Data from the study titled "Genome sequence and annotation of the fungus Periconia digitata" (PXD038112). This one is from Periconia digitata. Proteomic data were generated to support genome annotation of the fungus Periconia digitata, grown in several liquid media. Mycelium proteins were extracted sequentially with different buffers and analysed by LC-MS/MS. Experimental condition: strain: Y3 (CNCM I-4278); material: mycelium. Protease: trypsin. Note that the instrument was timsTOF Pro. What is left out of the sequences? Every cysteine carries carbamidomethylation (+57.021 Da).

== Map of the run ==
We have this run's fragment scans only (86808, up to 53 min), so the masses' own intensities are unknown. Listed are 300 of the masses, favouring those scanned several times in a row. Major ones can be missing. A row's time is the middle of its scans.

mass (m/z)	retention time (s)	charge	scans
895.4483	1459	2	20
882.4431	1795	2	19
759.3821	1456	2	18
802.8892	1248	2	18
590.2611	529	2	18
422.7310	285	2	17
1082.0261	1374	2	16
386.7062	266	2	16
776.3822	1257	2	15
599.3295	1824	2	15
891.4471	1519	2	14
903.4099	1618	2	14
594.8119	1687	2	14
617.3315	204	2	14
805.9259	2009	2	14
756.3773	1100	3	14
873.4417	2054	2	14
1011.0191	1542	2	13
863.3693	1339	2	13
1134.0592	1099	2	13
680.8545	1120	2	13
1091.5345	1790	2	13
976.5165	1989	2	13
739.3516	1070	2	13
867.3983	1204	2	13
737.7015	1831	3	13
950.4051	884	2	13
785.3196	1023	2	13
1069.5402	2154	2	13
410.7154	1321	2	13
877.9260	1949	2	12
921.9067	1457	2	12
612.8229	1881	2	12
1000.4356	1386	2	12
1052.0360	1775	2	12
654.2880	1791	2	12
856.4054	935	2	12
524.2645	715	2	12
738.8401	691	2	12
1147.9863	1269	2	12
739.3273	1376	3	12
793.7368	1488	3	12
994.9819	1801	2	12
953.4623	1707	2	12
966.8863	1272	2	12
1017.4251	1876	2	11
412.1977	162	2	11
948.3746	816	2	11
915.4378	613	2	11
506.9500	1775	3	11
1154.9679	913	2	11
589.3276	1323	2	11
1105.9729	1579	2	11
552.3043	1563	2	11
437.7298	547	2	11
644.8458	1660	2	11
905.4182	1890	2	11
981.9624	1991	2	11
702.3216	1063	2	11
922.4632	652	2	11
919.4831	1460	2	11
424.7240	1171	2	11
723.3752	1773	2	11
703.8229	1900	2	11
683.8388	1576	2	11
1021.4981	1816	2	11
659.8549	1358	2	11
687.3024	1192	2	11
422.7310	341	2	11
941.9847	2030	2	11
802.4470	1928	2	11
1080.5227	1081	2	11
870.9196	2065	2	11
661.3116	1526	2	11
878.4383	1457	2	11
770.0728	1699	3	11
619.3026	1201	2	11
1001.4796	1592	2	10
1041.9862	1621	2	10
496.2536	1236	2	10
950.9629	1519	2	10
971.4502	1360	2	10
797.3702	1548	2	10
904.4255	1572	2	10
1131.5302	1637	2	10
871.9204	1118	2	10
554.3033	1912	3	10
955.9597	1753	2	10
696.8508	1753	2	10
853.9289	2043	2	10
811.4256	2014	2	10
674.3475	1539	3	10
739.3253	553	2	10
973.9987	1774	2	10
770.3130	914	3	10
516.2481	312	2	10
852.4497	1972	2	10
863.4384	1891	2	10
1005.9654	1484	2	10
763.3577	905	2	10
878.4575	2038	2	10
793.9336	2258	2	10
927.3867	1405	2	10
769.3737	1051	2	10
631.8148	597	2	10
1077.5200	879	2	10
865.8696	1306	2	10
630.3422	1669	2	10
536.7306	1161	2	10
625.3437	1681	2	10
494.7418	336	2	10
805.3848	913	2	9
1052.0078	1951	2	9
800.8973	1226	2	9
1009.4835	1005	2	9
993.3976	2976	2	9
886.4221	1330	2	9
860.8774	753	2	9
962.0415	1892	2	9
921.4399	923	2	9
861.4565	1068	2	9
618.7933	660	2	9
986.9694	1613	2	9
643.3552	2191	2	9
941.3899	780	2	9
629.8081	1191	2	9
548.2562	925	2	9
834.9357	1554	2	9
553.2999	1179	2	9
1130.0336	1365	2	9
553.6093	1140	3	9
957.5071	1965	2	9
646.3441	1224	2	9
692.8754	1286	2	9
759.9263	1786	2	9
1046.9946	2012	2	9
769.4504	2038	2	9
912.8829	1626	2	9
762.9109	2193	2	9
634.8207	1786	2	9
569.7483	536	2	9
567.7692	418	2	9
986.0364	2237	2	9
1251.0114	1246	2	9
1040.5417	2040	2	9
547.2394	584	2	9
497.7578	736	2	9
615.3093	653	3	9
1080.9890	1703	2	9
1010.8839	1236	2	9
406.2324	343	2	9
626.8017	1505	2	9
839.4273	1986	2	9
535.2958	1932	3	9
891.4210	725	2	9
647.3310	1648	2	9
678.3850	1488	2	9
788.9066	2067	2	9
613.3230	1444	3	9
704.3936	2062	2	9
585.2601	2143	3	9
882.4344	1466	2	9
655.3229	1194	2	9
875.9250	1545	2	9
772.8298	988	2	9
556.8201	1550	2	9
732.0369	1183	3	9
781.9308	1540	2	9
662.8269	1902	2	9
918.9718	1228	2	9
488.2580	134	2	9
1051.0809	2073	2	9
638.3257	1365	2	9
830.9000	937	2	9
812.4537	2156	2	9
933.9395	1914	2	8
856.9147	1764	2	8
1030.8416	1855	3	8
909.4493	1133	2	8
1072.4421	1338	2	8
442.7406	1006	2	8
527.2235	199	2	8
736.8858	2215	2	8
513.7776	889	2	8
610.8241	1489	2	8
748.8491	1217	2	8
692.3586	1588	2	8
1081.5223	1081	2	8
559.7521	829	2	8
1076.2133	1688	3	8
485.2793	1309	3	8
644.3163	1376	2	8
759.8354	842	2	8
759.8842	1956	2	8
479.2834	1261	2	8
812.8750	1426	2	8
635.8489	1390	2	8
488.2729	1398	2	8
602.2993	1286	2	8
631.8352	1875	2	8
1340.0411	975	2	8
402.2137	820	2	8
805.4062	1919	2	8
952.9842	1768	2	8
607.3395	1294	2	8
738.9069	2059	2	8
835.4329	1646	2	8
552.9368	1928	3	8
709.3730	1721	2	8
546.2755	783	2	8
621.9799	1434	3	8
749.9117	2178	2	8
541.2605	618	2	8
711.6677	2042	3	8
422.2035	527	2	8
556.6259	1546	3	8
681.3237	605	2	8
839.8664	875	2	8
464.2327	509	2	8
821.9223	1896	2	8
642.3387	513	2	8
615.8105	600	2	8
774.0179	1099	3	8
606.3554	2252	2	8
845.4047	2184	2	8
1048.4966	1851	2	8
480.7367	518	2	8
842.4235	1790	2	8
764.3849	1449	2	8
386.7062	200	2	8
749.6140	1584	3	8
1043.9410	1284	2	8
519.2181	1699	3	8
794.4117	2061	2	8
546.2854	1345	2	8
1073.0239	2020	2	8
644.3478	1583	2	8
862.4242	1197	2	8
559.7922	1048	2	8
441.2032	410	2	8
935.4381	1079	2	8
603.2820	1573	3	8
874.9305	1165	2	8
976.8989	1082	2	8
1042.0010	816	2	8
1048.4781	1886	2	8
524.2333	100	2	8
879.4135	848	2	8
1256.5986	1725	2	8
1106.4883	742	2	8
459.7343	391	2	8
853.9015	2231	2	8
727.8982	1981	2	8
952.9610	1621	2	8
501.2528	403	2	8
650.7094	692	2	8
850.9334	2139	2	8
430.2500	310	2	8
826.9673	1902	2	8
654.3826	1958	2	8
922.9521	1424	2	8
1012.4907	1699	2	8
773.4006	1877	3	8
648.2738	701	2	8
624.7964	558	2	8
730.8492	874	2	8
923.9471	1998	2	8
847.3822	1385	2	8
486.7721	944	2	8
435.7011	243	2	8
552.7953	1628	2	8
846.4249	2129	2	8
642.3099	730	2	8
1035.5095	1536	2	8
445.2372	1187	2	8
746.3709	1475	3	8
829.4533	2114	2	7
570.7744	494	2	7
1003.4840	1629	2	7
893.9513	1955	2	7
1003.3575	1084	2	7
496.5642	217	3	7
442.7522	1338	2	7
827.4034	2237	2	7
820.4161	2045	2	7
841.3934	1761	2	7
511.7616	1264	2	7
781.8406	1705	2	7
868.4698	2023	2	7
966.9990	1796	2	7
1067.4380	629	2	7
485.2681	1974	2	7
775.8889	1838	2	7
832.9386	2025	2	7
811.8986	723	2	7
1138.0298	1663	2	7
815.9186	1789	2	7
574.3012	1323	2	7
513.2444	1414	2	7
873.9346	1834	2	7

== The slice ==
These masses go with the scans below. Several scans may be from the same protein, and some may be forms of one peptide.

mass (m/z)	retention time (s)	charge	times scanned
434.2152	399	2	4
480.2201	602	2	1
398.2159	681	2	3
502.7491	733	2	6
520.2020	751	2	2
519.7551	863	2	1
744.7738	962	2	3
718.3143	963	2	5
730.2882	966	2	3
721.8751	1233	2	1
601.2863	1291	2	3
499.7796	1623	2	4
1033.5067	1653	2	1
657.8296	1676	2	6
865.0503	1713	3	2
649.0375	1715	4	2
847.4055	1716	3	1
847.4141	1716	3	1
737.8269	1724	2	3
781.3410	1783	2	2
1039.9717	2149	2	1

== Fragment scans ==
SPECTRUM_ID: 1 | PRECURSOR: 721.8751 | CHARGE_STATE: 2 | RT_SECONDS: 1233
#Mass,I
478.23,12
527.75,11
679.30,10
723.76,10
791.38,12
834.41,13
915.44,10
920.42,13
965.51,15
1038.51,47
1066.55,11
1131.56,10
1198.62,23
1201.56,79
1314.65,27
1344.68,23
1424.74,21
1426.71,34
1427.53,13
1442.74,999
What each peak is: 834.41 [y(7)], 1038.51 [y(9)], 1201.56 [y(10)], 1314.65 [y(11)], 965.51 [b(8)], 1066.55 [b(9)], 1442.74 [precursor]
Matches: {"KIYGFNEITTEK": "90%"}
Source protein: Plasma membrane ATPase (PDIGIT_LOCUS4221, A0A9W4U9B9)

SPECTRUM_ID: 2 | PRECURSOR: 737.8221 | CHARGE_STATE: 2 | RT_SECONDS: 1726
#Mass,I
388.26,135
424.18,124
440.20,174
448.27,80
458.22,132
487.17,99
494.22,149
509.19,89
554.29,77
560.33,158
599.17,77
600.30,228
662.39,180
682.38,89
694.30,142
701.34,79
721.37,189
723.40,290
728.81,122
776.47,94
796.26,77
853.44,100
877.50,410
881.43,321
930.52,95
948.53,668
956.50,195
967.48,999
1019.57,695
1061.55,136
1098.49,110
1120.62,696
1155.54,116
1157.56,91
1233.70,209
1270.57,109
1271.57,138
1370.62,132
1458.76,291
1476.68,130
What each peak is: 388.26 [y(3)], 560.33 [y(5)], 723.40 [y(6)], 967.48 [y(8)], 1098.49 [y(9)], 1155.54 [y(10)], 1270.57 [y(11)], 728.81 [precursor-H2O 2+], 509.19 [internal DEYT], 1271.57 [y(11) iso1]
Matches: {"GFDGMDEYTALQK": "99%"}
Source protein: Plasma membrane ATPase (PDIGIT_LOCUS4221, A0A9W4U9B9)

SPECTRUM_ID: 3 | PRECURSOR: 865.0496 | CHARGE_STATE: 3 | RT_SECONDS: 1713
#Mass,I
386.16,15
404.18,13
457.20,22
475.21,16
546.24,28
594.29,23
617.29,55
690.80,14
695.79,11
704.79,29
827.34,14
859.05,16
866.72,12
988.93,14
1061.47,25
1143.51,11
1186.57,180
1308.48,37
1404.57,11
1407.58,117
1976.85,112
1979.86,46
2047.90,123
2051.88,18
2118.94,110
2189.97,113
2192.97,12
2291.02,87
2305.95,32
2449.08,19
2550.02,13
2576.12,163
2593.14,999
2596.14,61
What each peak is: 1186.57 [y(10)], 1976.85 [y(18)], 988.93 [y(18) 2+], 2047.90 [y(19)], 2118.94 [y(20)], 2189.97 [y(21)], 2291.02 [y(22)], 2449.08 [y(24)], 404.18 [b(5)], 475.21 [b(6)], 546.24 [b(7)], 617.29 [b(8)], 1407.58 [b(16)], 2305.95 [b(24)], 386.16 [b(5)-H2O], 457.20 [b(6)-H2O], 859.05 [precursor-H2O 3+], 2593.14 [precursor]
Matches: {"SGSATAAAPVQDAGAVPDDQLNTDLR plus an iron(III) ion in place of three protons (+52.911 Da), site not determined": "40%"}
Source protein: Plasma membrane ATPase (PDIGIT_LOCUS4221, A0A9W4U9B9), if the peptide is right

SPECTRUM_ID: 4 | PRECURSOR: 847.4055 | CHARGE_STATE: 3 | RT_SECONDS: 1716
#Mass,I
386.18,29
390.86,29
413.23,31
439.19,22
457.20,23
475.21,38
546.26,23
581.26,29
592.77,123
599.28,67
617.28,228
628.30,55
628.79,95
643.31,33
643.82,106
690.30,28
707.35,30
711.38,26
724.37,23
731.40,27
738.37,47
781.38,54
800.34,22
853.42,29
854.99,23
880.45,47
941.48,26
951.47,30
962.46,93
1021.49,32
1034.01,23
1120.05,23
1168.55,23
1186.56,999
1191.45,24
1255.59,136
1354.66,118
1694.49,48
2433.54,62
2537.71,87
What each peak is: 731.40 [y(6)], 1186.56 [y(10)], 643.31 [y(11) 2+], 707.35 [y(13) 2+], 962.46 [y(18) 2+], 475.21 [b(6)], 546.26 [b(7)], 617.28 [b(8)], 941.48 [b(11)], 1255.59 [b(15)], 1354.66 [b(16)], 1168.55 [y(10)-H2O], 457.20 [b(6)-H2O], 599.28 [b(8)-H2O]
Matches: {"SGSATAAAPVQDAGAVPDDQLNTDLR": "90%"}
Source protein: Plasma membrane ATPase (PDIGIT_LOCUS4221, A0A9W4U9B9)

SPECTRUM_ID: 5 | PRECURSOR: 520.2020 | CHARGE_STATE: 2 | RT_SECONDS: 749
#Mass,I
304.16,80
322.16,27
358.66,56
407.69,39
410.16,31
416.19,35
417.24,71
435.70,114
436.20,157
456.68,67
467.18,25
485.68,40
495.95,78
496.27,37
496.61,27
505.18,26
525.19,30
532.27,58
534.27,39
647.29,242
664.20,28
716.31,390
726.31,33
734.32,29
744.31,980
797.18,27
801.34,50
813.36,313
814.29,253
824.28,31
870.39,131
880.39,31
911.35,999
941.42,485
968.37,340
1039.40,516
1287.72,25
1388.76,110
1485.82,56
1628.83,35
What each peak is: 304.16 [y(2)], 417.24 [y(3)], 532.27 [y(4)], 647.29 [y(5)], 814.29 [y(6)], 911.35 [y(7)], 968.37 [y(8)], 716.31 [y(6)-H3PO4], 358.66 [y(6)-H3PO4 2+], 813.36 [y(7)-H3PO4], 870.39 [y(8)-H3PO4], 435.70 [y(8)-H3PO4 2+], 410.16 [b(5)-H3PO4], 525.19 [b(6)-H3PO4], 1039.40 [precursor]
Matches: {"AGPS(+79.97)DDIER": "99%"}
Source protein: Plasma membrane ATPase (PDIGIT_LOCUS4221, A0A9W4U9B9)

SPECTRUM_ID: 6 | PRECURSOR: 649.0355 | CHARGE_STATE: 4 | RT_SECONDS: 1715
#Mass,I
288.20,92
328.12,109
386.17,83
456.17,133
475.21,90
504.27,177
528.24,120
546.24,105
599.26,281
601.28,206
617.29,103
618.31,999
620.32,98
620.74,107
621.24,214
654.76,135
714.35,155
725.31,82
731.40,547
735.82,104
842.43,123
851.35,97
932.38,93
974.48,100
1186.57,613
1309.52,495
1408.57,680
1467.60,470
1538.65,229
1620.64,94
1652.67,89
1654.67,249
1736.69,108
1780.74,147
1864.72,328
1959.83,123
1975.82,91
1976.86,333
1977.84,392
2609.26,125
What each peak is: 288.20 [y(2)], 504.27 [y(4)], 618.31 [y(5)], 731.40 [y(6)], 974.48 [y(8)], 1186.57 [y(10)], 1652.67 [y(15)], 1780.74 [y(16)], 1976.86 [y(18)], 475.21 [b(6)], 546.24 [b(7)], 617.29 [b(8)], 714.35 [b(9)], 1975.82 [b(21)], 601.28 [y(5)-NH3], 842.43 [y(7)-NH3], 1959.83 [y(18)-NH3], 386.17 [b(5)-H2O], 528.24 [b(7)-H2O], 456.17 [internal PDDQ]
Matches: {"SGSATAAAPVQDAGAVPDDQLNTDLR + an iron(III) ion in place of three protons (+52.911 Da) (site open)": "40%"}
Source protein: Plasma membrane ATPase (PDIGIT_LOCUS4221, A0A9W4U9B9), if the peptide is right

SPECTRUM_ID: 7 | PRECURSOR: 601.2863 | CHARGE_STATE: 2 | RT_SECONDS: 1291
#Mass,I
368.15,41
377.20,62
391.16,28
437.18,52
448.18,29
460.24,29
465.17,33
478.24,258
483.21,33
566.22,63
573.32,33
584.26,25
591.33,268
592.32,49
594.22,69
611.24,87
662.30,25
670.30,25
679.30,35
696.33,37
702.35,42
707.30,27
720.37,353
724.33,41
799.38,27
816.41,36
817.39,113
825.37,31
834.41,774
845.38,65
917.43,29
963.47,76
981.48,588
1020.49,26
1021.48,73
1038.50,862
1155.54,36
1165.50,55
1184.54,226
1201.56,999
Compared with scan 1, the neutral mass is about 241.18 Da lighter. Recurring here: that scan's y(7) and y(9). Moved by the same mass: scan 1's b(8) to 724.33 (b(6) here), b(9) to 825.37 (b(7) here).
What each peak is: 377.20 [y(3)], 478.24 [y(4)], 591.33 [y(5)], 720.37 [y(6)], 834.41 [y(7)], 981.48 [y(8)], 1038.50 [y(9)], 368.15 [b(3)], 611.24 [b(5)], 724.33 [b(6)], 825.37 [b(7)], 460.24 [y(4)-H2O], 573.32 [y(5)-H2O], 702.35 [y(6)-H2O], 816.41 [y(7)-H2O], 817.39 [y(7)-NH3], 963.47 [y(8)-H2O], 1020.49 [y(9)-H2O], 1021.48 [y(9)-NH3], 465.17 [b(4)-NH3], 594.22 [b(5)-NH3], 707.30 [b(6)-NH3], 696.33 [a(6)], 1201.56 [precursor], 391.16 [internal FNE], 448.18 [internal GFNE]
Matches: {"YGFNEITTEK": "99%"}
Source protein: Plasma membrane ATPase (PDIGIT_LOCUS4221, A0A9W4U9B9)

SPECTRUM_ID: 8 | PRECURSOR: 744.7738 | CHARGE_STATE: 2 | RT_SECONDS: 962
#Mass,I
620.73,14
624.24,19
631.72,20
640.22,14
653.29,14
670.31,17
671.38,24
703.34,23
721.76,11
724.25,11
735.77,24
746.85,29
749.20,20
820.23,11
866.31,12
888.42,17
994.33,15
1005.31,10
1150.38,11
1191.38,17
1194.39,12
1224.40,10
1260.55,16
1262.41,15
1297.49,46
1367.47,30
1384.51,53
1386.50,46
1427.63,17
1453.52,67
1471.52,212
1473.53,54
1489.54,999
What each peak is: 670.31 [b(7)], 994.33 [b(10)], 653.29 [b(7)-NH3], 1150.38 [b(12)-H2O], 735.77 [precursor-H2O 2+]
Matches: {"NLADANAAAESSAGSS, carrying an iron(III) ion in place of three protons (+52.911 Da) at an undetermined site": "40%"}
Source protein: Mitochondrial ATP synthase epsilon chain domain-containing protein (PDIGIT_LOCUS4017, A0A9W4U750), if the peptide is right

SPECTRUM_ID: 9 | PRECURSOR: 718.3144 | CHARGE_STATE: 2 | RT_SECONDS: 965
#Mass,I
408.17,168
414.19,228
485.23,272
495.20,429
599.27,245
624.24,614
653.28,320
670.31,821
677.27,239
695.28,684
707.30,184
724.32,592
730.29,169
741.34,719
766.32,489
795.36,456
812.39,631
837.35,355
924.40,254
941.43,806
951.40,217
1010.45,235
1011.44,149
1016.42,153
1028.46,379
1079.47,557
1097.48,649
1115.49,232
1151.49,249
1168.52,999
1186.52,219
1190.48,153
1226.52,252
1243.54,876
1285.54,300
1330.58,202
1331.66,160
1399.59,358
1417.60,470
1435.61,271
What each peak is: 408.17 [y(5)], 495.20 [y(6)], 624.24 [y(7)], 695.28 [y(8)], 766.32 [y(9)], 837.35 [y(10)], 951.40 [y(11)], 414.19 [b(4)], 599.27 [b(6)], 670.31 [b(7)], 741.34 [b(8)], 812.39 [b(9)], 941.43 [b(10)], 1028.46 [b(11)], 1115.49 [b(12)], 1186.52 [b(13)], 1243.54 [b(14)], 1330.58 [b(15)], 677.27 [y(8)-H2O], 1190.48 [y(14)-H2O], 653.28 [b(7)-NH3], 724.32 [b(8)-NH3], 795.36 [b(9)-NH3], 924.40 [b(10)-NH3], 1010.45 [b(11)-H2O], 1011.44 [b(11)-NH3], 1097.48 [b(12)-H2O], 1168.52 [b(13)-H2O], 1226.52 [b(14)-NH3]
Matches: {"NLADANAAAESSAGSS": "99%"}
Source protein: Mitochondrial ATP synthase epsilon chain domain-containing protein (PDIGIT_LOCUS4017, A0A9W4U750)

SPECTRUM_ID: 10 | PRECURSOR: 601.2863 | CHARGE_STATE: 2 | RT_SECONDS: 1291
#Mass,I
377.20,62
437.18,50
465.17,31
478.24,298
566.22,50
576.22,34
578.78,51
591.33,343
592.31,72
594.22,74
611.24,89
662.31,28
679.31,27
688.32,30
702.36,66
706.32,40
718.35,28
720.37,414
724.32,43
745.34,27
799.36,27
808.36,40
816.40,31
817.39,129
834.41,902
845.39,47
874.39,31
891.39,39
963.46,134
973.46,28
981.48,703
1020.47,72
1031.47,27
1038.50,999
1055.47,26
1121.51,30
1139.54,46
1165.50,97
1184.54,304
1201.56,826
Same precursor as scan 7 and at about the same time. Shared peaks include scan 7's b(6), y(3), y(4), y(5), y(6), y(7), y(8) and y(9).
What each peak is: 377.20 [y(3)], 478.24 [y(4)], 591.33 [y(5)], 720.37 [y(6)], 834.41 [y(7)], 981.48 [y(8)], 1038.50 [y(9)], 611.24 [b(5)], 724.32 [b(6)], 1055.47 [b(9)], 702.36 [y(6)-H2O], 816.40 [y(7)-H2O], 817.39 [y(7)-NH3], 465.17 [b(4)-NH3], 594.22 [b(5)-NH3], 706.32 [b(6)-H2O], 1201.56 [precursor]
Matches: {"YGFNEITTEK": "99%"}
Source protein: Plasma membrane ATPase (PDIGIT_LOCUS4221, A0A9W4U9B9)

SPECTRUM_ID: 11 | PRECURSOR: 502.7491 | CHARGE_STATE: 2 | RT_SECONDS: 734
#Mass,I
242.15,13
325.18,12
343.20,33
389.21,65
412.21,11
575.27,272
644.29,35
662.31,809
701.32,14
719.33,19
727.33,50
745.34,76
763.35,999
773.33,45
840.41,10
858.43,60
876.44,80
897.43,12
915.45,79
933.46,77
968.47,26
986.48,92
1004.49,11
What each peak is: 389.21 [y(3)], 575.27 [y(5)], 662.31 [y(6)], 763.35 [y(7)], 876.44 [y(8)], 933.46 [y(9)], 242.15 [b(3)], 343.20 [b(4)], 644.29 [y(6)-H2O], 745.34 [y(7)-H2O], 858.43 [y(8)-H2O], 915.45 [y(9)-H2O], 325.18 [b(4)-H2O], 412.21 [b(5)-H2O], 1004.49 [precursor]
Matches: {"AGLTSADVDR": "99%"}
Source protein: Plasma membrane ATPase (PDIGIT_LOCUS4221, A0A9W4U9B9)

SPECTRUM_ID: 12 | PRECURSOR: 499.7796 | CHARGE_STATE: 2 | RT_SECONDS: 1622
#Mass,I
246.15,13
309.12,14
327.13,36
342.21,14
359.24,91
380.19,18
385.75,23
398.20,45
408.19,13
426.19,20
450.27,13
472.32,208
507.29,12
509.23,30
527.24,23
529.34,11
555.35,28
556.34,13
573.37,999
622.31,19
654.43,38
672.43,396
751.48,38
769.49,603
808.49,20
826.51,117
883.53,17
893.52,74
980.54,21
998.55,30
What each peak is: 246.15 [y(2)], 359.24 [y(3)], 472.32 [y(4)], 573.37 [y(5)], 672.43 [y(6)], 769.49 [y(7)], 826.51 [y(8)], 883.53 [y(9)], 327.13 [b(4)], 426.19 [b(5)], 527.24 [b(6)], 342.21 [y(3)-NH3], 555.35 [y(5)-H2O], 556.34 [y(5)-NH3], 654.43 [y(6)-H2O], 751.48 [y(7)-H2O], 808.49 [y(8)-H2O], 309.12 [b(4)-H2O], 408.19 [b(5)-H2O], 509.23 [b(6)-H2O], 622.31 [b(7)-H2O], 398.20 [a(5)]
Matches: {"DGGPVTILAR": "99%"}
Source protein: Plasma membrane ATPase (PDIGIT_LOCUS4221, A0A9W4U9B9)

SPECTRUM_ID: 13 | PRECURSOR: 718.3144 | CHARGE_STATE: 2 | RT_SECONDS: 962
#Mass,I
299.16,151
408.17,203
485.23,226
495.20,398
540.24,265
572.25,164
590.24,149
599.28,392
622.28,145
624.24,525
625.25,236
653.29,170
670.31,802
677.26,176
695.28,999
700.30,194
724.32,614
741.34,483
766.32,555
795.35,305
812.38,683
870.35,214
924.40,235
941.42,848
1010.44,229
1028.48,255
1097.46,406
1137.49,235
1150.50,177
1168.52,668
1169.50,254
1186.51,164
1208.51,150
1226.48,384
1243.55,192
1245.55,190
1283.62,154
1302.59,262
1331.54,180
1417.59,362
Same precursor as scan 9 and at about the same time. Recurring here: scan 9's b(11), b(13), b(14), y(5), y(6), y(7), y(8) and y(9).
What each peak is: 408.17 [y(5)], 495.20 [y(6)], 624.24 [y(7)], 695.28 [y(8)], 766.32 [y(9)], 1137.49 [y(13)], 1208.51 [y(14)], 299.16 [b(3)], 485.23 [b(5)], 599.28 [b(6)], 670.31 [b(7)], 741.34 [b(8)], 812.38 [b(9)], 941.42 [b(10)], 1028.48 [b(11)], 1186.51 [b(13)], 1243.55 [b(14)], 677.26 [y(8)-H2O], 653.29 [b(7)-NH3], 724.32 [b(8)-NH3], 795.35 [b(9)-NH3], 924.40 [b(10)-NH3], 1010.44 [b(11)-H2O], 1097.46 [b(12)-H2O], 1168.52 [b(13)-H2O], 1169.50 [b(13)-NH3]
Matches: {"NLADANAAAESSAGSS": "99%"}
Source protein: Mitochondrial ATP synthase epsilon chain domain-containing protein (PDIGIT_LOCUS4017, A0A9W4U750)

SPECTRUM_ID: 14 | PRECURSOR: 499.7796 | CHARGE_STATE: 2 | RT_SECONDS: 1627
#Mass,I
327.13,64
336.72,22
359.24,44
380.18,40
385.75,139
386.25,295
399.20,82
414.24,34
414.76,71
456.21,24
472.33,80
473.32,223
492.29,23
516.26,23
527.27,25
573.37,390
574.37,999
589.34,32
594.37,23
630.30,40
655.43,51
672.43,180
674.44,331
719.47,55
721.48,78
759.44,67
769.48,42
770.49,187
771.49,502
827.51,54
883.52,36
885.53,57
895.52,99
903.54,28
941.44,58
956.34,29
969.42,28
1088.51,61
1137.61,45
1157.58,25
Same precursor as scan 12 and at about the same time. Shared peaks include that scan's b(4), y(3), y(4), y(5), y(6), y(7) and y(9).
What each peak is: 359.24 [y(3)], 472.33 [y(4)], 573.37 [y(5)], 672.43 [y(6)], 336.72 [y(6) 2+], 769.48 [y(7)], 883.52 [y(9)], 327.13 [b(4)]
Matches: {"DGGPVTILAR": "99%"}
Source protein: Plasma membrane ATPase (PDIGIT_LOCUS4221, A0A9W4U9B9)

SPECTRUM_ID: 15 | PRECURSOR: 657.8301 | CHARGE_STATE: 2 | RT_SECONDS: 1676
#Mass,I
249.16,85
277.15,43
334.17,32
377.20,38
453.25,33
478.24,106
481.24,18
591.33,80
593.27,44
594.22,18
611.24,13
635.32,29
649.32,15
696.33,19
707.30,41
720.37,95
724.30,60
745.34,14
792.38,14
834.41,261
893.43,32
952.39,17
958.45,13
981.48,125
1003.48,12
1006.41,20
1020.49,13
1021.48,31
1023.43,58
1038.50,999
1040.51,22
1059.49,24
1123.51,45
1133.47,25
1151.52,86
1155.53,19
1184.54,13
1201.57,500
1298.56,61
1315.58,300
Against scan 7, the neutral mass is about 113.09 Da heavier. The peaks in common include scan 7's y(3), y(4), y(5), y(6), y(7), y(8) and y(9). Shifted by that mass: scan 7's b(3) to 481.24 (b(4) here).
What each peak is: 377.20 [y(3)], 478.24 [y(4)], 591.33 [y(5)], 720.37 [y(6)], 834.41 [y(7)], 981.48 [y(8)], 1038.50 [y(9)], 1201.57 [y(10)], 334.17 [b(3)], 481.24 [b(4)], 1020.49 [y(9)-H2O], 1184.54 [y(10)-NH3], 707.30 [b(6)-NH3], 1021.48 [b(9)-H2O], 1151.52 [b(10)-NH3], 249.16 [a(2)], 453.25 [a(4)], 649.32 [precursor-NH3 2+]
Matches: {"IYGFNEITTEK": "99%"}
Source protein: Plasma membrane ATPase (PDIGIT_LOCUS4221, A0A9W4U9B9)

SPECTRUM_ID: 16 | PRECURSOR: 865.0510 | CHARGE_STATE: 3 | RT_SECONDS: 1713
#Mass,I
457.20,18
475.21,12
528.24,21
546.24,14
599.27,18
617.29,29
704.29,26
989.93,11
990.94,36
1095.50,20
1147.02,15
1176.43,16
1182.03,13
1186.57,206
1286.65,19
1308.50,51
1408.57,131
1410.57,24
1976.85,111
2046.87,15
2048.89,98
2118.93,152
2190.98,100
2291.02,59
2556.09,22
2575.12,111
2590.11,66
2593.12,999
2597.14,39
What each peak is: 1186.57 [y(10)], 1976.85 [y(18)], 2118.93 [y(20)], 1095.50 [y(21) 2+], 2291.02 [y(22)], 475.21 [b(6)], 546.24 [b(7)], 617.29 [b(8)], 1308.50 [b(15)], 457.20 [b(6)-H2O], 528.24 [b(7)-H2O], 599.27 [b(8)-H2O], 2593.12 [precursor]
Matches: {"SGSATAAAPVQDAGAVPDDQLNTDLR with an iron(III) ion in place of three protons (+52.911 Da) (unlocalised)": "40%"}
Source protein: Plasma membrane ATPase (PDIGIT_LOCUS4221, A0A9W4U9B9), if the peptide is right

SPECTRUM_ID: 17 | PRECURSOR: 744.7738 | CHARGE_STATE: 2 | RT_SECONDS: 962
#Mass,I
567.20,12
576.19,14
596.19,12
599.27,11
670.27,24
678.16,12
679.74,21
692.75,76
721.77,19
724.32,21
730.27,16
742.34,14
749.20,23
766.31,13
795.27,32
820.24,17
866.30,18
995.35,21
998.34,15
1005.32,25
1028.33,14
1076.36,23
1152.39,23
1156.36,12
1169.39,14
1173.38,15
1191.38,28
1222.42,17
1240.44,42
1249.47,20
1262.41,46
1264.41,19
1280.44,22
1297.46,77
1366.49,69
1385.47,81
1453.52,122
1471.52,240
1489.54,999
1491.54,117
What each peak is: 599.27 [b(6)], 724.32 [b(8)-NH3], 1222.42 [b(13)-NH3], 1366.49 [b(15)-NH3]
Matches: {"NLADANAAAESSAGSS + an iron(III) ion in place of three protons (+52.911 Da) (site open)": "40%"}
Source protein: Mitochondrial ATP synthase epsilon chain domain-containing protein (PDIGIT_LOCUS4017, A0A9W4U750), if the peptide is right

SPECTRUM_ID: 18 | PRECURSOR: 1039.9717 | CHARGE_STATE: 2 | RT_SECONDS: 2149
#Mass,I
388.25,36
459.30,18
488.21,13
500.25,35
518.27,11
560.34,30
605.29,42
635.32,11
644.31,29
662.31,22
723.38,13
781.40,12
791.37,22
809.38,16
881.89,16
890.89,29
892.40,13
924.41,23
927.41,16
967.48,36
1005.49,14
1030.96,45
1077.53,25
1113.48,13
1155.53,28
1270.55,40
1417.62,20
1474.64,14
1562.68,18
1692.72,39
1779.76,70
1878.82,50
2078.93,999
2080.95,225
Against scan 2, the neutral mass is about 604.30 Da heavier. Shared peaks include that scan's y(3), y(5), y(8), y(10) and y(11).
What each peak is: 388.25 [y(3)], 459.30 [y(4)], 560.34 [y(5)], 967.48 [y(8)], 1155.53 [y(10)], 1270.55 [y(11)], 1417.62 [y(12)], 1474.64 [y(13)], 1692.72 [y(15)], 1779.76 [y(16)], 1878.82 [y(17)], 518.27 [b(5)], 605.29 [b(6)], 662.31 [b(7)], 809.38 [b(8)], 924.41 [b(9)], 881.89 [y(16)-NH3 2+], 500.25 [b(5)-H2O], 644.31 [b(7)-H2O], 791.37 [b(8)-H2O], 1030.96 [precursor-H2O 2+], 2078.93 [precursor]
Matches: {"SIVSMSGFDGMDEYTALQK": "99%"}
Source protein: Plasma membrane ATPase (PDIGIT_LOCUS4221, A0A9W4U9B9)

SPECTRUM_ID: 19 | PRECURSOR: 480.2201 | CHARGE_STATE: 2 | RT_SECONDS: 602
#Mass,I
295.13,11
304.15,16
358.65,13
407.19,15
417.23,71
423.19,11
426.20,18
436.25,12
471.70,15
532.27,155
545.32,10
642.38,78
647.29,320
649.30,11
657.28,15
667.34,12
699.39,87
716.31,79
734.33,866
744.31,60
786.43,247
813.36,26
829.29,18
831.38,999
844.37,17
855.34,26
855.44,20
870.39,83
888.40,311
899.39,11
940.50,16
Compared with scan 5, the neutral mass is about 79.96 Da lighter. Recurring here: that scan's y(2), y(4) and y(5). Moved by the same mass: that scan's y(6) to 734.33, y(7) to 831.38, y(8) to 888.40.
What each peak is: 304.15 [y(2)], 532.27 [y(4)], 647.29 [y(5)], 734.33 [y(6)], 831.38 [y(7)], 888.40 [y(8)], 716.31 [y(6)-H2O], 813.36 [y(7)-H2O], 870.39 [y(8)-H2O], 295.13 [b(4)-H2O]
Matches: {"AGPSDDIER": "99%"}
Source protein: Plasma membrane ATPase (PDIGIT_LOCUS4221, A0A9W4U9B9)
Likely co-fragmented peptide: ATSGPIVADK, 2+, precursor 479.76. Ions: 545.32 [y(5)], 642.38 [y(6)], 699.39 [y(7)], 786.43 [y(8)]

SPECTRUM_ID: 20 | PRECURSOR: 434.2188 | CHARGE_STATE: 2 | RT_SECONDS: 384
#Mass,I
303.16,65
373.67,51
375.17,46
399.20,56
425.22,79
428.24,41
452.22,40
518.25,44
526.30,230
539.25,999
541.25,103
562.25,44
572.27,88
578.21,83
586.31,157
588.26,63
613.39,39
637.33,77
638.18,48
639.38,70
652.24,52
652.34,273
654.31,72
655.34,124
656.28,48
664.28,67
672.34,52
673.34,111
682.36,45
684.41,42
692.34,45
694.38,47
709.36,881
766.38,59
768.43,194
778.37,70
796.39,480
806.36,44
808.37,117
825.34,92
What each peak is: 452.22 [y(3)], 539.25 [y(4)], 652.34 [y(5)], 709.36 [y(6)], 796.39 [y(7)], 692.34 [y(6)-NH3], 778.37 [y(7)-H2O], 425.22 [precursor-H2O 2+]
Matches: {"ASGISYNR": "99%"}
Source protein: Mitochondrial ATP synthase epsilon chain domain-containing protein (PDIGIT_LOCUS4017, A0A9W4U750)

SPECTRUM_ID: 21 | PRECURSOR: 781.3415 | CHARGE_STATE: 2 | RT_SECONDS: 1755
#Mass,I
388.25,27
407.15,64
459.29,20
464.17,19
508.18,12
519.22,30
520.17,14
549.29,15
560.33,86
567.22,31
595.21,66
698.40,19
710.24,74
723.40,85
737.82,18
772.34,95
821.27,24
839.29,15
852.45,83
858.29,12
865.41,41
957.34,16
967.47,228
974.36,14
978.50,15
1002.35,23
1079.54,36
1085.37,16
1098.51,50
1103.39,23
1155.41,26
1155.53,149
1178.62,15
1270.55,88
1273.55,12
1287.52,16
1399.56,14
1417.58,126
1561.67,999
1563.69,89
Against scan 2, this peptide measures about 87.04 Da heavier. Recurring here: that scan's y(3), y(5), y(6), y(8), y(9), y(10) and y(11).
What each peak is: 388.25 [y(3)], 459.29 [y(4)], 560.33 [y(5)], 723.40 [y(6)], 852.45 [y(7)], 967.47 [y(8)], 1098.51 [y(9)], 1155.53 [y(10)], 1270.55 [y(11)], 737.82 [y(13) 2+], 407.15 [b(4)], 464.17 [b(5)], 595.21 [b(6)], 710.24 [b(7)], 839.29 [b(8)], 1002.35 [b(9)], 1103.39 [b(10)], 1287.52 [b(12)], 821.27 [b(8)-H2O], 1085.37 [b(10)-H2O], 772.34 [precursor-H2O 2+], 1561.67 [precursor]
Matches: {"SGFDGMDEYTALQK": "99%"}
Source protein: Plasma membrane ATPase (PDIGIT_LOCUS4221, A0A9W4U9B9)

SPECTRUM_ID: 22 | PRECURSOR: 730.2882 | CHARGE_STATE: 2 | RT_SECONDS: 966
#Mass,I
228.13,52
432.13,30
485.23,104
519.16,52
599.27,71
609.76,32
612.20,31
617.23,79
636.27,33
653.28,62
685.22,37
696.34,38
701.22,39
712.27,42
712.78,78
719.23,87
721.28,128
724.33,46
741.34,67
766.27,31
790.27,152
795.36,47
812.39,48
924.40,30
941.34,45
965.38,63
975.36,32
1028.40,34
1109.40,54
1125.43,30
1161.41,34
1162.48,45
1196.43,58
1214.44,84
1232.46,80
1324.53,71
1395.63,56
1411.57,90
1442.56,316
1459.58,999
Against scan 9, this peptide measures about 23.95 Da heavier. The peaks in common include scan 9's b(6), b(8) and b(9). Shifted by that mass: scan 9's b(10) to 965.38, y(8) to 719.23, y(9) to 790.27, y(11) to 975.36.
What each peak is: 719.23 [y(8)], 790.27 [y(9)], 975.36 [y(11)], 1161.41 [y(13)], 1232.46 [y(14)], 485.23 [b(5)], 599.27 [b(6)], 741.34 [b(8)], 812.39 [b(9)], 965.38 [b(10)], 701.22 [y(8)-H2O], 1028.40 [y(12)-H2O], 1214.44 [y(14)-H2O], 653.28 [b(7)-NH3], 724.33 [b(8)-NH3], 795.36 [b(9)-NH3], 721.28 [precursor-H2O 2+], 1459.58 [precursor]
Matches: {"NLADANAAAESSAGSS plus an aluminium ion in place of three protons (+23.958 Da), site not determined": "90%"}
Source protein: Mitochondrial ATP synthase epsilon chain domain-containing protein (PDIGIT_LOCUS4017, A0A9W4U750)

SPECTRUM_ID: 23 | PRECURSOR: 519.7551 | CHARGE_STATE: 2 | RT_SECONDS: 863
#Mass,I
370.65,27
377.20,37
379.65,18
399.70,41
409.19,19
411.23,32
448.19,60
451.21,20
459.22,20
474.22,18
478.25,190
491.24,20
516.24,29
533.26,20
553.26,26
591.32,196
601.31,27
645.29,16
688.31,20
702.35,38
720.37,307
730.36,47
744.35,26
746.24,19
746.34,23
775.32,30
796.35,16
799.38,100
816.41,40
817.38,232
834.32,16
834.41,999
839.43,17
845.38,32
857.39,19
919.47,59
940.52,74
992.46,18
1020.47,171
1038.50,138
Against scan 7, the neutral mass is about 163.06 Da lighter. Shared peaks include that scan's y(3), y(4), y(5), y(6) and y(7).
What each peak is: 377.20 [y(3)], 478.25 [y(4)], 591.32 [y(5)], 720.37 [y(6)], 834.41 [y(7)], 491.24 [y(8) 2+], 702.35 [y(6)-H2O], 816.41 [y(7)-H2O], 817.38 [y(7)-NH3], 409.19 [y(7)-NH3 2+], 645.29 [b(6)-NH3], 746.34 [b(7)-NH3], 1038.50 [precursor]
Matches: {"GFNEITTEK": "99%"}
Source protein: Plasma membrane ATPase (PDIGIT_LOCUS4221, A0A9W4U9B9)

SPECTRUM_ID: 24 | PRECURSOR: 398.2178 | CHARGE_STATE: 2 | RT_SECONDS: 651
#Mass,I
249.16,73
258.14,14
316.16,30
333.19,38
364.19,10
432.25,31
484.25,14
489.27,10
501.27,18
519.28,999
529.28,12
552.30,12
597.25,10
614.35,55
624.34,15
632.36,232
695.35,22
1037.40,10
What each peak is: 333.19 [y(3)], 432.25 [y(4)], 519.28 [y(5)], 632.36 [y(6)], 316.16 [y(3)-NH3], 501.27 [y(5)-H2O], 614.35 [y(6)-H2O], 249.16 [a(2)], 258.14 [internal SVA]
Matches: {"YISVASR": "99%"}
Source protein: Mitochondrial ATP synthase epsilon chain domain-containing protein (PDIGIT_LOCUS4017, A0A9W4U750)

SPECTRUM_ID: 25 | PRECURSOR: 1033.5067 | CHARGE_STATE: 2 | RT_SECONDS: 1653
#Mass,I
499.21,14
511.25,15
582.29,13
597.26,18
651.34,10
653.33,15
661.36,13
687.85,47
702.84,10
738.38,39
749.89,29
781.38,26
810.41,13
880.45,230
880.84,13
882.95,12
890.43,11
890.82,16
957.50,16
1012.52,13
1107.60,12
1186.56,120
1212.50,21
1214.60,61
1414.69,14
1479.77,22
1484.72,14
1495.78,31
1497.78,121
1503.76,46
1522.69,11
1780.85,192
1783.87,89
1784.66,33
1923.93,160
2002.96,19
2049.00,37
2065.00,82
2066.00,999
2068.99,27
Compared with scan 4, this peptide measures about 474.20 Da lighter. Shared peaks include scan 4's y(10). Shifted by that mass: that scan's b(15) to 781.38 (b(9) here), b(16) to 880.45 (b(10) here).
What each peak is: 1186.56 [y(10)], 1484.72 [y(14)], 1923.93 [y(18)], 582.29 [b(6)], 781.38 [b(9)], 880.45 [b(10)], 2066.00 [precursor], 511.25 [internal PVQDA]
Matches: {"AAPVQDAGAVPDDQLNTDLR": "80%"}
Source protein: Plasma membrane ATPase (PDIGIT_LOCUS4221, A0A9W4U9B9), if the peptide is right

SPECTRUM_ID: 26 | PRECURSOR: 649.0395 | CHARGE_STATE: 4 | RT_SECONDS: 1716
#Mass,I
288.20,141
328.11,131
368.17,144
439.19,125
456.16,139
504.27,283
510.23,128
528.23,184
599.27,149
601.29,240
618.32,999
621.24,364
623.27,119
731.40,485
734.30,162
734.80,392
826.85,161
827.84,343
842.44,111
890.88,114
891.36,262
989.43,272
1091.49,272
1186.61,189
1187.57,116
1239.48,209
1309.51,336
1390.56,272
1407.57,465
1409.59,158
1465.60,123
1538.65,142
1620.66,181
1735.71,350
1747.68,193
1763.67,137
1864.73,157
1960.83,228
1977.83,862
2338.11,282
What each peak is: 288.20 [y(2)], 504.27 [y(4)], 618.32 [y(5)], 731.40 [y(6)], 890.88 [y(16) 2+], 1407.57 [b(16)], 601.29 [y(5)-NH3], 842.44 [y(7)-NH3], 1763.67 [y(16)-NH3], 528.23 [b(7)-H2O], 599.27 [b(8)-H2O]
Matches: {"SGSATAAAPVQDAGAVPDDQLNTDLR with an iron(III) ion in place of three protons (+52.911 Da) (unlocalised)": "40%"}
Source protein: Plasma membrane ATPase (PDIGIT_LOCUS4221, A0A9W4U9B9), if the peptide is right

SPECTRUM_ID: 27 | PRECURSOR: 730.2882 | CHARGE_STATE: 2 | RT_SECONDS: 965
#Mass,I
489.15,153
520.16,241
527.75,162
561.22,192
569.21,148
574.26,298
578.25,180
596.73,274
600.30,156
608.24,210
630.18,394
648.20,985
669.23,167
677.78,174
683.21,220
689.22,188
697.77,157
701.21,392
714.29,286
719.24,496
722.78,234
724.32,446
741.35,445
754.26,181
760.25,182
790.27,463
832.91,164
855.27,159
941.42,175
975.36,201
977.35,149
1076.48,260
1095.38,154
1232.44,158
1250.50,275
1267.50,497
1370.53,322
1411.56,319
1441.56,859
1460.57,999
What each peak is: 648.20 [y(7)], 719.24 [y(8)], 790.27 [y(9)], 975.36 [y(11)], 1232.44 [y(14)], 741.35 [b(8)], 1267.50 [b(14)], 630.18 [y(7)-H2O], 724.32 [b(8)-NH3], 1250.50 [b(14)-NH3]
Matches: {"NLADANAAAESSAGSS with an aluminium ion in place of three protons (+23.958 Da); the site is not settled": "40%"}
Source protein: Mitochondrial ATP synthase epsilon chain domain-containing protein (PDIGIT_LOCUS4017, A0A9W4U750), if the peptide is right

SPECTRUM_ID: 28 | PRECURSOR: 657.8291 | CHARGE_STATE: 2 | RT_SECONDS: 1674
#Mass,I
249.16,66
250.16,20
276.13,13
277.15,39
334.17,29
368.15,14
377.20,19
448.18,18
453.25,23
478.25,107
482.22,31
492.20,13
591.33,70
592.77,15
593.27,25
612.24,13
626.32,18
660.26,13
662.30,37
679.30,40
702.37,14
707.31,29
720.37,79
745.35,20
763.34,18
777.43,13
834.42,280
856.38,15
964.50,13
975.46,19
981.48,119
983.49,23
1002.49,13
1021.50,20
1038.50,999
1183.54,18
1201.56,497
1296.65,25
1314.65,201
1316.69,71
Same precursor as scan 15 and at about the same time. The peaks in common include that scan's y(3), y(4), y(5), y(6), y(7), y(8), y(9) and y(10).
What each peak is: 377.20 [y(3)], 478.25 [y(4)], 591.33 [y(5)], 720.37 [y(6)], 834.42 [y(7)], 981.48 [y(8)], 1038.50 [y(9)], 1201.56 [y(10)], 277.15 [b(2)], 334.17 [b(3)], 702.37 [y(6)-H2O], 1183.54 [y(10)-H2O], 592.77 [y(10)-NH3 2+], 1021.50 [b(9)-H2O], 249.16 [a(2)], 1314.65 [precursor], 448.18 [internal GFNE]
Matches: {"IYGFNEITTEK": "99%"}
Source protein: Plasma membrane ATPase (PDIGIT_LOCUS4221, A0A9W4U9B9)

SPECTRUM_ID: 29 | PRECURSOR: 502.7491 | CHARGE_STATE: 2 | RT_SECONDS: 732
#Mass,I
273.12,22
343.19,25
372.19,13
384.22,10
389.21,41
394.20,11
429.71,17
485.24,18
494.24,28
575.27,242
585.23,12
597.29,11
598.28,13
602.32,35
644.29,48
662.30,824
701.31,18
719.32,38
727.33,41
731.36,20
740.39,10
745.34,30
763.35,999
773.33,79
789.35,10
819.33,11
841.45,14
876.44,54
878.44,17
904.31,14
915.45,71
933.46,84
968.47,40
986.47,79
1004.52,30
The same precursor as scan 11 and at about the same time. The peaks in common include that scan's b(4), y(3), y(5), y(6), y(7), y(8) and y(9).
What each peak is: 389.21 [y(3)], 575.27 [y(5)], 662.30 [y(6)], 763.35 [y(7)], 876.44 [y(8)], 933.46 [y(9)], 343.19 [b(4)], 273.12 [y(2)-NH3], 372.19 [y(3)-NH3], 644.29 [y(6)-H2O], 745.34 [y(7)-H2O], 429.71 [y(8)-H2O 2+], 915.45 [y(9)-H2O], 598.28 [b(7)-H2O], 494.24 [precursor-NH3 2+]
Matches: {"AGLTSADVDR": "99%"}
Source protein: Plasma membrane ATPase (PDIGIT_LOCUS4221, A0A9W4U9B9)

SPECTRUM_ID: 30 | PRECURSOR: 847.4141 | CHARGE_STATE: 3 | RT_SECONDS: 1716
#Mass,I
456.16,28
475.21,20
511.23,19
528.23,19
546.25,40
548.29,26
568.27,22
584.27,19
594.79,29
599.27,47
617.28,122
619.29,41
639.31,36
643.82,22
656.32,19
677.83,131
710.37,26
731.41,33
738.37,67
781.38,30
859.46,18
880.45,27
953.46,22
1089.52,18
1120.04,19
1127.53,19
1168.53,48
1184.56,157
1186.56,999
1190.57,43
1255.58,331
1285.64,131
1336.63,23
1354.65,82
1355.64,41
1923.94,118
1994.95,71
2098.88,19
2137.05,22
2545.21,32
The same precursor as scan 4 and at about the same time. The peaks in common include that scan's b(6), b(7), b(8), b(15), b(16), y(6) and y(10).
What each peak is: 731.41 [y(6)], 859.46 [y(7)], 1089.52 [y(9)], 1186.56 [y(10)], 1285.64 [y(11)], 1923.94 [y(18)], 1994.95 [y(19)], 2137.05 [y(21)], 475.21 [b(6)], 546.25 [b(7)], 617.28 [b(8)], 1127.53 [b(13)], 1184.56 [b(14)], 1255.58 [b(15)], 1354.65 [b(16)], 953.46 [y(18)-H2O 2+], 528.23 [b(7)-H2O], 599.27 [b(8)-H2O], 1336.63 [b(16)-H2O], 568.27 [internal PVQDAG]
Matches: {"SGSATAAAPVQDAGAVPDDQLNTDLR": "90%"}
Source protein: Plasma membrane ATPase (PDIGIT_LOCUS4221, A0A9W4U9B9)

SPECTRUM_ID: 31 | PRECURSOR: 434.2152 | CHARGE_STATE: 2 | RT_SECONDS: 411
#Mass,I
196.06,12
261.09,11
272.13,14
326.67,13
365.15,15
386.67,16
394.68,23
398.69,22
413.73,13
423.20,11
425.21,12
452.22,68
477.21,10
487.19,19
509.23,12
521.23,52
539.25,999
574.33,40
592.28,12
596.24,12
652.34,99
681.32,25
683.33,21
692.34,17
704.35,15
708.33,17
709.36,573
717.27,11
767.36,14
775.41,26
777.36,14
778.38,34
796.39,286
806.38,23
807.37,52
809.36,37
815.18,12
The same precursor as scan 20 and at about the same time. The peaks in common include that scan's y(3), y(4), y(5), y(6) and y(7).
What each peak is: 452.22 [y(3)], 539.25 [y(4)], 652.34 [y(5)], 326.67 [y(5) 2+], 709.36 [y(6)], 796.39 [y(7)], 398.69 [y(7) 2+], 272.13 [y(2)-NH3], 692.34 [y(6)-NH3], 778.38 [y(7)-H2O], 425.21 [precursor-H2O 2+]
Matches: {"ASGISYNR": "99%"}
Source protein: Mitochondrial ATP synthase epsilon chain domain-containing protein (PDIGIT_LOCUS4017, A0A9W4U750)

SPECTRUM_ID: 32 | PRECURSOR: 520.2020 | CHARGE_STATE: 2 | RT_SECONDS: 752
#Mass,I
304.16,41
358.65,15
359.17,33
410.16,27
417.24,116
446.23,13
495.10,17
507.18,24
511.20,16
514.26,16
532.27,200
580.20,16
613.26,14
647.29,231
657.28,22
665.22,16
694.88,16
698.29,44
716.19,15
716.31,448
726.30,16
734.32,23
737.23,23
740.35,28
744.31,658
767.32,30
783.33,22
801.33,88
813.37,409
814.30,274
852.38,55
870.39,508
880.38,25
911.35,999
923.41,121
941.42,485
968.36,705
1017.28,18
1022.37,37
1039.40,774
Same precursor as scan 5 and at about the same time. The peaks in common include that scan's y(2), y(3), y(4), y(5), y(6), y(7) and y(8).
What each peak is: 304.16 [y(2)], 417.24 [y(3)], 532.27 [y(4)], 647.29 [y(5)], 814.30 [y(6)], 911.35 [y(7)], 968.36 [y(8)], 514.26 [y(4)-H2O], 716.31 [y(6)-H3PO4], 358.65 [y(6)-H3PO4 2+], 813.37 [y(7)-H3PO4], 870.39 [y(8)-H3PO4], 410.16 [b(5)-H3PO4], 767.32 [b(8)-H3PO4], 511.20 [precursor-H2O 2+], 1039.40 [precursor], 737.23 [internal PS(+79.97)DDIE]
Matches: {"AGPS(+79.97)DDIER": "99%"}
Source protein: Plasma membrane ATPase (PDIGIT_LOCUS4221, A0A9W4U9B9)

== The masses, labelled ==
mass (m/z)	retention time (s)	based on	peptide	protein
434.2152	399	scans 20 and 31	ASGISYNR	Mitochondrial ATP synthase epsilon chain domain-containing protein (A0A9W4U750)
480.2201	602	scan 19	AGPSDDIER	Plasma membrane ATPase (A0A9W4U9B9)
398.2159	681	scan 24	YISVASR	Mitochondrial ATP synthase epsilon chain domain-containing protein (A0A9W4U750)
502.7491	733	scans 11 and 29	AGLTSADVDR	Plasma membrane ATPase (A0A9W4U9B9)
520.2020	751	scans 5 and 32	AGPS(+79.97)DDIER	Plasma membrane ATPase (A0A9W4U9B9)
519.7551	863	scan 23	GFNEITTEK	Plasma membrane ATPase (A0A9W4U9B9)
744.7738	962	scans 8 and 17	NLADANAAAESSAGSS + an iron(III) ion in place of three protons (+52.911 Da) (site open) (only a guess)	Mitochondrial ATP synthase epsilon chain domain-containing protein (A0A9W4U750), if the peptide is right
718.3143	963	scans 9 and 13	NLADANAAAESSAGSS	Mitochondrial ATP synthase epsilon chain domain-containing protein (A0A9W4U750)
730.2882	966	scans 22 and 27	NLADANAAAESSAGSS with an aluminium ion in place of three protons (+23.958 Da); the site is not settled	Mitochondrial ATP synthase epsilon chain domain-containing protein (A0A9W4U750)
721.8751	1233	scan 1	KIYGFNEITTEK	Plasma membrane ATPase (A0A9W4U9B9)
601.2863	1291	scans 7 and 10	YGFNEITTEK	Plasma membrane ATPase (A0A9W4U9B9)
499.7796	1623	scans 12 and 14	DGGPVTILAR	Plasma membrane ATPase (A0A9W4U9B9)
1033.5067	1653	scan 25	AAPVQDAGAVPDDQLNTDLR (uncertain)	Plasma membrane ATPase (A0A9W4U9B9), if the peptide is right
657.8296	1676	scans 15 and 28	IYGFNEITTEK	Plasma membrane ATPase (A0A9W4U9B9)
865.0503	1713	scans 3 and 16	SGSATAAAPVQDAGAVPDDQLNTDLR plus an iron(III) ion in place of three protons (+52.911 Da), site not determined (only a guess)	Plasma membrane ATPase (A0A9W4U9B9), if the peptide is right
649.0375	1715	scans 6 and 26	SGSATAAAPVQDAGAVPDDQLNTDLR with an iron(III) ion in place of three protons (+52.911 Da); the site is not settled (only a guess)	Plasma membrane ATPase (A0A9W4U9B9), if the peptide is right
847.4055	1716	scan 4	SGSATAAAPVQDAGAVPDDQLNTDLR	Plasma membrane ATPase (A0A9W4U9B9)
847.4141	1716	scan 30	SGSATAAAPVQDAGAVPDDQLNTDLR	Plasma membrane ATPase (A0A9W4U9B9)
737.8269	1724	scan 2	GFDGMDEYTALQK	Plasma membrane ATPase (A0A9W4U9B9)
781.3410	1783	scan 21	SGFDGMDEYTALQK	Plasma membrane ATPase (A0A9W4U9B9)
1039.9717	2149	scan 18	SIVSMSGFDGMDEYTALQK	Plasma membrane ATPase (A0A9W4U9B9)

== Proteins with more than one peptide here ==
- Scans 1, 2, 4, 5, 7, 10, 11, 12, 14, 15, 18, 19, 21, 23, 28, 29, 30 and 32: 11 peptides of Plasma membrane ATPase (PDIGIT_LOCUS4221, A0A9W4U9B9). These scans cover residues 2-10, 20-38, 68-103, 106-117 and 193-202 of its 998 residues. Scans 3, 6, 16, 25 and 26 may belong here too.
- Scans 9, 13, 20, 22, 24 and 31: 3 peptides of Mitochondrial ATP synthase epsilon chain domain-containing protein (PDIGIT_LOCUS4017, A0A9W4U750). These scans cover residues 7-21 and 58-73 of its 73 residues. Scans 8, 17 and 27 may belong here too.